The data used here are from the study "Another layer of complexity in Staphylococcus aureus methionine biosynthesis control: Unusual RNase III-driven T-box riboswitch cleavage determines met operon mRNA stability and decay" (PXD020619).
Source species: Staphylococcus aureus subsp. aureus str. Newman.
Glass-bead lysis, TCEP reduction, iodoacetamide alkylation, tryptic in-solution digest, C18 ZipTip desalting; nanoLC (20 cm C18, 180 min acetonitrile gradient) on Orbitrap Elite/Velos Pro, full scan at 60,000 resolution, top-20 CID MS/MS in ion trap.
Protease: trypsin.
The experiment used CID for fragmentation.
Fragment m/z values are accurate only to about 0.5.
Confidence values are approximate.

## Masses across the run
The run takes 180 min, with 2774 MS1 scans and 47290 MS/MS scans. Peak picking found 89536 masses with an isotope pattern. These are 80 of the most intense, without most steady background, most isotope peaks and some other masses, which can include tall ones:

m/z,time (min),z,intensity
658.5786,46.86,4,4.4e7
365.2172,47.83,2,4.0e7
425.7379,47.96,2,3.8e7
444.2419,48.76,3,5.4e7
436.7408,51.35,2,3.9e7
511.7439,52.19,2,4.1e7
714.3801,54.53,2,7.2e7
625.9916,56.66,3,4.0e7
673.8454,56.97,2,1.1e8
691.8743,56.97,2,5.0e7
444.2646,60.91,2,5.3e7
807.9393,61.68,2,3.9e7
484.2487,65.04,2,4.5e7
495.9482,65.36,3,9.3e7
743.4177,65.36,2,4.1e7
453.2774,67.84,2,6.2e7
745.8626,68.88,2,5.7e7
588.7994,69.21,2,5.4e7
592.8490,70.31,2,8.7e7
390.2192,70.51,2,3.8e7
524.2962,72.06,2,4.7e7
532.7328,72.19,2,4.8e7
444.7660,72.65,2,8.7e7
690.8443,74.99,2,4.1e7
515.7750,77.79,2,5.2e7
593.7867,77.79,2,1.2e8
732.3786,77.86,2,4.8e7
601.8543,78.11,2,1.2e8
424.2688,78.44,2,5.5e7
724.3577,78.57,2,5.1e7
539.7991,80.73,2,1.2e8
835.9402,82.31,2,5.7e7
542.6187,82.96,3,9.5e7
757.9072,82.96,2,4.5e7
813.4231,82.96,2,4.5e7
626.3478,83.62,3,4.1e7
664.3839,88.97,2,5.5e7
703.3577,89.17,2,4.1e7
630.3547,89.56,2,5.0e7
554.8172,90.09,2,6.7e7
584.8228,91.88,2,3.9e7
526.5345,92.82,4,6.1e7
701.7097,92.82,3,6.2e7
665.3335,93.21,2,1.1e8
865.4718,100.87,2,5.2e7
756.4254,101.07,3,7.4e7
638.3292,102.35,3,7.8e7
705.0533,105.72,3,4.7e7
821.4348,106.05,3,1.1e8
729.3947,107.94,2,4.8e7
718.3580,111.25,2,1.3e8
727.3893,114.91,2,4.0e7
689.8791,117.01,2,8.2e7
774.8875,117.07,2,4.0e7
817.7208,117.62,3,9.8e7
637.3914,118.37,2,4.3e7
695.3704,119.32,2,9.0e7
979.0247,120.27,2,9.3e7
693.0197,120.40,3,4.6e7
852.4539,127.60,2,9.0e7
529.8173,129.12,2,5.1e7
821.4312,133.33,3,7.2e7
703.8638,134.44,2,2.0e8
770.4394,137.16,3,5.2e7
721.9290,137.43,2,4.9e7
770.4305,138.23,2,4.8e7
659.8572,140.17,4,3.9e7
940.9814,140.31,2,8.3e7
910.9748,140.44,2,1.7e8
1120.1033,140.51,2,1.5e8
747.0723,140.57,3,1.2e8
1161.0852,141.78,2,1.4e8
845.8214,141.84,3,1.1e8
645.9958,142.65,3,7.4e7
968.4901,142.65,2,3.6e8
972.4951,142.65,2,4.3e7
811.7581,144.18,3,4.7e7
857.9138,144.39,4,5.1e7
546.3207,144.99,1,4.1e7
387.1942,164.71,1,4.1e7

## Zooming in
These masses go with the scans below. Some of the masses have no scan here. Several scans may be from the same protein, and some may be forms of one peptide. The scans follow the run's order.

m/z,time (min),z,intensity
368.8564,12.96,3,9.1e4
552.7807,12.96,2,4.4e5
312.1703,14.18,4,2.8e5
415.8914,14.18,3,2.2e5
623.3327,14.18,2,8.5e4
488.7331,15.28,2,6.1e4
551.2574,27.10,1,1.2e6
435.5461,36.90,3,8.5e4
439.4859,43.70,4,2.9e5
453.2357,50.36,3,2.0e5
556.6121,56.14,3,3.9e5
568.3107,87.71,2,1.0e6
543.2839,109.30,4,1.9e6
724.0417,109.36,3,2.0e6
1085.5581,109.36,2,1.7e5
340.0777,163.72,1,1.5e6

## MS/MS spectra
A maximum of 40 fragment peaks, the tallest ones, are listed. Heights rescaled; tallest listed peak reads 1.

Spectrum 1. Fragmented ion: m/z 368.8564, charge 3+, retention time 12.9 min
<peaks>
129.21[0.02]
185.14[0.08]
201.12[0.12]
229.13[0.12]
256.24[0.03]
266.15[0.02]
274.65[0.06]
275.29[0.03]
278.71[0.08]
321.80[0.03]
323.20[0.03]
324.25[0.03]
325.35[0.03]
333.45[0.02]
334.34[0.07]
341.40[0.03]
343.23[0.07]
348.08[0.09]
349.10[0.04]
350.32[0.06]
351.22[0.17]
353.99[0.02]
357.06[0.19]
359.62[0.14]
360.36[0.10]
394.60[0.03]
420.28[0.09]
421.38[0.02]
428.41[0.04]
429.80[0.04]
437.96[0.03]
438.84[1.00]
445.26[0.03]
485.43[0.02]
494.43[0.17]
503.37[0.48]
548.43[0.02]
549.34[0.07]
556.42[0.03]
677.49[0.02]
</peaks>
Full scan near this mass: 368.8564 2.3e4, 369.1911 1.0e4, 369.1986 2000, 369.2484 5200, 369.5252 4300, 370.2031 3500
Plausible peptides:
#1 VEAQEGSEKK | very likely, 95%
Protein: Small ribosomal subunit protein uS19 (rpsS, A6QJ88)
Peak labels: y(8) 2+ (438.84), y(9) 2+ (503.37), b(7) 2+ (351.22), y(9)-H2O 2+ (494.43), a(2) (201.12), b(2) (229.13), y(5) 2+ (274.65), b(4) (428.41), y(2) (275.29), y(6) (677.49), y(5) (548.43)

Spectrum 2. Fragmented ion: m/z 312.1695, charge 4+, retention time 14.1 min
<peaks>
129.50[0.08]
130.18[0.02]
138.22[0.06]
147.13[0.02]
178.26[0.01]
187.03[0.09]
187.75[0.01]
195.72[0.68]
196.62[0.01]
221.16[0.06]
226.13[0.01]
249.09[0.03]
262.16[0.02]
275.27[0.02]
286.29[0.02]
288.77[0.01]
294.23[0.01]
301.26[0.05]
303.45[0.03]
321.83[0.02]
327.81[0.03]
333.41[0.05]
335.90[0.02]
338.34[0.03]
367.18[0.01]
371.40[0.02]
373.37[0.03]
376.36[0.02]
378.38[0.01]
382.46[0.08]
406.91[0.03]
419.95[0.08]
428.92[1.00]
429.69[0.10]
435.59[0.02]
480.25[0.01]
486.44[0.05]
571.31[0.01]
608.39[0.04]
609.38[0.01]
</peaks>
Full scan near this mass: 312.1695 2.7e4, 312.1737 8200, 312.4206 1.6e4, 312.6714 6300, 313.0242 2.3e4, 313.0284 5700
Plausible peptides:
#1 TFKGHVADDKK | near certain, 99%
Protein: Small ribosomal subunit protein uS19 (rpsS, A6QJ88)
Peak labels: b(8) 2+ (428.92), y(3) 2+ (195.72), y(10) 3+ (382.46), a(2) (221.16), b(9) 2+ (486.44), y(7) 2+ (406.91), y(6) 2+ (338.34), b(2) (249.09), y(1) (147.13), b(6) 2+ (335.90)

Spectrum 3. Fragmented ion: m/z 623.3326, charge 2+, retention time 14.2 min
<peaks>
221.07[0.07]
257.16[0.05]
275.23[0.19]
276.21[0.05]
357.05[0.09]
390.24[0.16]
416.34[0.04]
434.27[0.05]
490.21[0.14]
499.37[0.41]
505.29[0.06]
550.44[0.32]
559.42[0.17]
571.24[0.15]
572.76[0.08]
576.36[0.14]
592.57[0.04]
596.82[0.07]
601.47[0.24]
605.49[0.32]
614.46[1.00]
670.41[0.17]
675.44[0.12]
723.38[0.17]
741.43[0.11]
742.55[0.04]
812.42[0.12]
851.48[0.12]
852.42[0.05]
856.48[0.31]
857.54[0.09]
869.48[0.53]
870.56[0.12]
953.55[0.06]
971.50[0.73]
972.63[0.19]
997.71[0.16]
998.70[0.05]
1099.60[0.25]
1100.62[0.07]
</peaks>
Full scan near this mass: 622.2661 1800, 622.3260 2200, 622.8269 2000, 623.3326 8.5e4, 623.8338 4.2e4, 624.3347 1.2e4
Plausible peptides:
#1 TFKGHVADDKK | near certain, 99%
Protein: Small ribosomal subunit protein uS19 (rpsS, A6QJ88)
Peak labels: prec-H2O 2+ (614.46), b(9) (971.50), y(8) (869.48), y(9) 2+ (499.37), b(10) 2+ (550.44), b(8) (856.48), b(10) (1099.60), y(2) (275.23), b(9) 13C (972.63), b(7)-H2O (723.38), b(6) (670.41), y(9) (997.71), y(3) (390.24), b(5) (571.24), y(5) (576.36), y(8)-H2O (851.48), y(8) 13C (870.56), y(6) (675.44), y(7) (812.42), b(7) (741.43), b(8) 13C (857.54), y(10) 2+ (572.76), b(10) 13C (1100.62), a(2) (221.07), y(4) (505.29), b(9)-H2O (953.55), b(4) (434.27), y(9) 13C (998.70), y(2)-H2O (257.16), b(4)-H2O (416.34), b(7) 13C (742.55)

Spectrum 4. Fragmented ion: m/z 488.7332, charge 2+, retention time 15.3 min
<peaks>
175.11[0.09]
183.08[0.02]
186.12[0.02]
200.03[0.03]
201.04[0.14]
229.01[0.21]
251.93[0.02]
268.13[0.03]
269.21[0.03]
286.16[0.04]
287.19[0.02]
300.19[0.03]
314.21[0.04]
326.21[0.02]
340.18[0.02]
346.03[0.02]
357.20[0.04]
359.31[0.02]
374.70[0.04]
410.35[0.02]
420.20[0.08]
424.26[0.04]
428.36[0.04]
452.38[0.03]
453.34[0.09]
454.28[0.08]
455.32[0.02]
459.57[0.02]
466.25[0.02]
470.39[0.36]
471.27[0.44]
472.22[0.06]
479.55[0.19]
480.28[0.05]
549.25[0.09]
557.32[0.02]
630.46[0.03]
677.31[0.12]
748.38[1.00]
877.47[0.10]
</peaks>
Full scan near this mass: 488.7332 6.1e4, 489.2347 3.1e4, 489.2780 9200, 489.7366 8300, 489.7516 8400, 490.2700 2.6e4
Relative to scan 1, the neutral mass is about 128.10 Da lighter. The peaks in common include scan 1's b(2) and b(4). Shifted by that mass, divided by the ion's charge: that scan's y(5) to 420.20 (y(4) here), y(6) to 549.25 (y(5) here), y(8) 2+ to 374.70 (y(7) 2+ here).
Plausible peptides:
#1 VEAQEGSEK | near certain, 99%
Protein: Small ribosomal subunit protein uS19 (rpsS, A6QJ88)
Peak labels: y(7) (748.38), b(2) (229.01), prec-H2O 2+ (479.55), a(2) (201.04), y(6) (677.31), y(8) (877.47), y(5) (549.25), y(4) (420.20), b(4) (428.36), y(7) 2+ (374.70), b(3) (300.19), b(5) (557.32), b(4)-H2O (410.35)

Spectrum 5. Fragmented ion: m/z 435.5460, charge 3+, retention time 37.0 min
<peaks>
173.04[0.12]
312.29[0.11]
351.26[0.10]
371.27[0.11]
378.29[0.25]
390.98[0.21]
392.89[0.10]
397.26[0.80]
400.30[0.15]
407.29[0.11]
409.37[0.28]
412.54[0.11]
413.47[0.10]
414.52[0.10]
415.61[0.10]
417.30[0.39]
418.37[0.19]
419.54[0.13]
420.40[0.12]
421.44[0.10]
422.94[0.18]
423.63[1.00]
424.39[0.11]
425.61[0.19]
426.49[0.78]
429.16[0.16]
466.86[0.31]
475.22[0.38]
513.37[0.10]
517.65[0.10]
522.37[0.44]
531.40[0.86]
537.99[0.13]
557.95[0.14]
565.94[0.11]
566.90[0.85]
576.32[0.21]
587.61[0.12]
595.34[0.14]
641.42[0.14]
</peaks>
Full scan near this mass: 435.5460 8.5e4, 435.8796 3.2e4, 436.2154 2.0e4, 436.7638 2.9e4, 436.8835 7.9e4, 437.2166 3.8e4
Plausible peptides:
#1 DGAEDKLTYHR | near certain, 99%
Protein: Farnesyl diphosphate synthase (ispA, A0A0H3K8P7)
Peak labels: y(8) 2+ (531.40), y(9) 2+ (566.90), y(10) 3+ (397.26), y(3) (475.22), y(7) 2+ (466.86), y(6) 2+ (409.37), y(4) (576.32), y(10) 2+ (595.34), b(2) (173.04), y(2) (312.29), b(10) 2+ (565.94), b(8) 2+ (415.61)

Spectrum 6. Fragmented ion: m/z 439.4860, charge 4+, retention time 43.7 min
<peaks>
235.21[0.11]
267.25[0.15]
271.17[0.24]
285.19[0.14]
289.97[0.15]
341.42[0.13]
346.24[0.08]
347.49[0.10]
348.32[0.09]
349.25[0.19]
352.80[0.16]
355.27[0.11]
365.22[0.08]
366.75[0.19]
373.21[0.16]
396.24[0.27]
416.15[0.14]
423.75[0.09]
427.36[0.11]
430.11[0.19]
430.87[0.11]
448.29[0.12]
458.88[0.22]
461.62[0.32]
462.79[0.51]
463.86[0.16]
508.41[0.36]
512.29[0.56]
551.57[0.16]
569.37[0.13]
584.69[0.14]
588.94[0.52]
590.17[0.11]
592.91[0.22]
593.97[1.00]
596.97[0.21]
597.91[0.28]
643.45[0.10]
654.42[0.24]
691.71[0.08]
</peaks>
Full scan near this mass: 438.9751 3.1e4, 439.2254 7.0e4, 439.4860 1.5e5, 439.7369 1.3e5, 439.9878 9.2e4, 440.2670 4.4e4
Plausible peptides:
#1 K[Label:13C(6)15N(2)]HVPVYVTEDMVGHK[Label:13C(6)15N(2)] | near certain, 99%
Protein: Small ribosomal subunit protein uS19 (rpsS, A6QJ88)
Peak labels: y(10) 2+ (593.97), y(9) 2+ (512.29), b(10) 2+ (588.94), y(8) 2+ (462.79), y(12) 3+ (461.62), b(11) 2+ (654.42), y(3) (349.25), b(6) 2+ (366.75), b(3) (373.21), b(5) 2+ (285.19), b(5) (569.37), y(4) (448.29), b(3)-H2O (355.27), y(11) 2+ (643.45)

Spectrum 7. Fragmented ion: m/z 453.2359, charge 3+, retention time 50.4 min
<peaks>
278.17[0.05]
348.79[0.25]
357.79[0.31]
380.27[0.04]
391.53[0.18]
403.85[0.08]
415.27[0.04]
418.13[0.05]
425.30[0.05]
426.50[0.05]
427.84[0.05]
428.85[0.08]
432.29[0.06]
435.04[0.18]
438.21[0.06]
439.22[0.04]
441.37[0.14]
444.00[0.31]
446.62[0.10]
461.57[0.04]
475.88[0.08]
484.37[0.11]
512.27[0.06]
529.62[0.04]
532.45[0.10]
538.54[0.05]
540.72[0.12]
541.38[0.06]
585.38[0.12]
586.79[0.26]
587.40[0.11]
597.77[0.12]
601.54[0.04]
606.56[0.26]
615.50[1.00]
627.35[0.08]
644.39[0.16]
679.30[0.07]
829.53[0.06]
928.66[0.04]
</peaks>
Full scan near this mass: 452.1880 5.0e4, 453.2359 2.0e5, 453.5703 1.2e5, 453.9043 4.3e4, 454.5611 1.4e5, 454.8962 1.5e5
Plausible peptides:
#1 KGPFVDEH[Carbamidomethyl]LMK | very likely, 90%
Protein: Small ribosomal subunit protein uS19 (rpsS, A6QJ88)
Peak labels: y(10) 2+ (615.50), y(5) 2+ (357.79), y(9) 2+ (586.79), b(10) 2+ or y(10)-H2O 2+ (606.56), y(5)-H2O 2+ (348.79), y(3) or y(9) 3+ (391.53), b(6) (644.39), y(4) (585.38), b(9) 2+ (540.72), b(10)-H2O 2+ or b(10)-NH3 2+ (597.77), b(8) 2+ (484.37), b(6)-NH3 (627.35), y(6) (829.53), y(8) 2+ (538.54), y(2) (278.17), y(6) 2+ (415.27), y(7) (928.66)

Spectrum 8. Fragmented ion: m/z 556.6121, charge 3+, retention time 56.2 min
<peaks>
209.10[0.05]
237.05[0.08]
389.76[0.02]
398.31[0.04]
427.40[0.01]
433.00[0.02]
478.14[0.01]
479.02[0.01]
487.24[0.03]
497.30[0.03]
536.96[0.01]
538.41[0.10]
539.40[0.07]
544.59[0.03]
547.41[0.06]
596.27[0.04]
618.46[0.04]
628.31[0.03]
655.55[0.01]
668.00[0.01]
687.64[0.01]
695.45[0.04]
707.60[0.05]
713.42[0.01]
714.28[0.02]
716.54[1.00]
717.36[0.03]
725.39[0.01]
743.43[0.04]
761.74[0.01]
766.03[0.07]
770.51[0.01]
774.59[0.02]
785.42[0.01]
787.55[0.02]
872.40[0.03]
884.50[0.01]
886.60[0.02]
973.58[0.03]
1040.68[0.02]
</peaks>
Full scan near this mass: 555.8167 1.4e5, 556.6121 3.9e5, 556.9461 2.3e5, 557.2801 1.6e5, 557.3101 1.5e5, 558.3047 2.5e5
Plausible peptides:
#1 HVPVYVTEDMVGH[Carbamidomethyl]K | likely, 70%
Protein: Small ribosomal subunit protein uS19 (rpsS, A6QJ88), if the peptide is right
Peak labels: y(12) 2+ (716.54), b(2) (237.05), y(13) 2+ (766.03), a(2) (209.10), y(10) 2+ (618.46), y(3) (398.31), b(5) (596.27), b(6) (695.45), y(6) (743.43), y(4) (497.30), y(8) 2+ (487.24), y(8) (973.58), y(5) (628.31), y(7) (872.40)

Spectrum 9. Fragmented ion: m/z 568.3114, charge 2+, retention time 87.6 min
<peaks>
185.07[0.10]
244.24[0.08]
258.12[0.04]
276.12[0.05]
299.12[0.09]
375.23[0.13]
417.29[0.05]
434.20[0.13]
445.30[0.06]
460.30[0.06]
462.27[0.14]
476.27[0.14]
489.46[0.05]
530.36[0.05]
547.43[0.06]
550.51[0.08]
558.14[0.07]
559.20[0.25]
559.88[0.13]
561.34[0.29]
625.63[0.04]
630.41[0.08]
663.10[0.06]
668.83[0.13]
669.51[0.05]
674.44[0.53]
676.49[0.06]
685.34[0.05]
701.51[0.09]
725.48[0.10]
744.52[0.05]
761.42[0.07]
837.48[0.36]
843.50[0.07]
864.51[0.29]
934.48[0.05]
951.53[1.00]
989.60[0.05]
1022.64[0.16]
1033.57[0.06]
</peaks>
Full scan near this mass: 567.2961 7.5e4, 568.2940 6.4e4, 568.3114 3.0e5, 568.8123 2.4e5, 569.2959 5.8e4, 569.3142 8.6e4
Plausible peptides:
#1 LANYLWVEK | near certain, 99%
Protein: Glycine cleavage system H-like protein (SAV0324, A0A0H3JT43)
Peak labels: y(7) (951.53), y(5) (674.44), y(6) (837.48), y(4) (561.34), prec-H2O 2+ (559.20), y(8) (1022.64), y(7) 2+ (476.27), b(4) (462.27), y(3) (375.23), b(2) (185.07), b(3) (299.12), b(7)-NH3 (843.50), b(6) (761.42), a(5) (547.43), b(4)-NH3 (445.30), y(2) (276.12), y(7)-NH3 (934.48), b(6)-NH3 (744.52), b(8) (989.60), y(2)-H2O (258.12)

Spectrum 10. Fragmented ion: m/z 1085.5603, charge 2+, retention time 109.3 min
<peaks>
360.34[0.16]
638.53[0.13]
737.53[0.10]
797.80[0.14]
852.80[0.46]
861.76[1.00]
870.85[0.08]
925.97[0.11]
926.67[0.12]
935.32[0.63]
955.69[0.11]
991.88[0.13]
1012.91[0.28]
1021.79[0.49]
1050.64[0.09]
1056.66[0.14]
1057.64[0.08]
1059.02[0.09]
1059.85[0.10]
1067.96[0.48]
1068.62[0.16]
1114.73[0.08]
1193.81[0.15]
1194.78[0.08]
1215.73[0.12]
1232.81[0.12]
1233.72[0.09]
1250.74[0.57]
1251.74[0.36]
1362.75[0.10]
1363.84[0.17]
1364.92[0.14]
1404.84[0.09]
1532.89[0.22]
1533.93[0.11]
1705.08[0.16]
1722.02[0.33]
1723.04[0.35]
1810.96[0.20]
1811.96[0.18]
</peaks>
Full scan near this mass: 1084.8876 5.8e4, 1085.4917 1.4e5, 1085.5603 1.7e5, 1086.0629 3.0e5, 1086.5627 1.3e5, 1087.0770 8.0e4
Plausible peptides:
#1 STIFPNFIGHTFAVYDGRK | near certain, 99%
Protein: Small ribosomal subunit protein uS19 (rpsS, A6QJ88)
Peak labels: y(15) 2+ (861.76), y(16) 2+ (935.32), y(11) (1250.74), y(15)-H2O 2+ (852.80), y(11) 13C (1251.74), y(15) 13C (1723.04), y(15) (1722.02), b(14) (1532.89), b(16) (1810.96), b(16) 13C (1811.96), y(12) (1363.84), y(3) (360.34), y(10) (1193.81), y(9) (1056.66), y(12) 13C (1364.92), y(17) 2+ (991.88), y(5) (638.53), y(11)-H2O (1232.81), b(11) (1215.73), b(14) 13C (1533.93), y(8) (955.69), y(6) (737.53), b(12) (1362.75), y(10) 13C (1194.78), y(9) 13C (1057.64), b(10) (1114.73)

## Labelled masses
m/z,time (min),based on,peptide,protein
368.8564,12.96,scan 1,VEAQEGSEKK,rpsS
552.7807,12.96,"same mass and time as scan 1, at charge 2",VEAQEGSEKK,rpsS
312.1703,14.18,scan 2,TFKGHVADDKK,rpsS
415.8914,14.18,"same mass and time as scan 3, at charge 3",TFKGHVADDKK,rpsS
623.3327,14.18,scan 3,TFKGHVADDKK,rpsS
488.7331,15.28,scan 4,VEAQEGSEK,rpsS
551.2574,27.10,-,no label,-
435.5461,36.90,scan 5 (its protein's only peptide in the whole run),DGAEDKLTYHR,ispA (rests on one peptide)
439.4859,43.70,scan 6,K[Label:13C(6)15N(2)]HVPVYVTEDMVGHK[Label:13C(6)15N(2)],rpsS
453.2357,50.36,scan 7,KGPFVDEH[Carbamidomethyl]LMK,rpsS
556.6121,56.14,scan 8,HVPVYVTEDMVGH[Carbamidomethyl]K (uncertain),"rpsS, if the peptide is right"
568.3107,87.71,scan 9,LANYLWVEK,SAV0324
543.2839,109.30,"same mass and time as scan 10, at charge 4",STIFPNFIGHTFAVYDGRK,rpsS
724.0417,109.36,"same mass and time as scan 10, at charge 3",STIFPNFIGHTFAVYDGRK,rpsS
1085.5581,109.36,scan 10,STIFPNFIGHTFAVYDGRK,rpsS
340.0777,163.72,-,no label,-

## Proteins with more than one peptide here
- Scans 1, 2, 3, 4, 6, 7 and 10: 6 peptides of Small ribosomal subunit protein uS19 (rpsS, A6QJ88). These scans cover residues 7-17, 19-28, 38-70 and 79-89 of its 92 residues. Scan 8 may belong here too.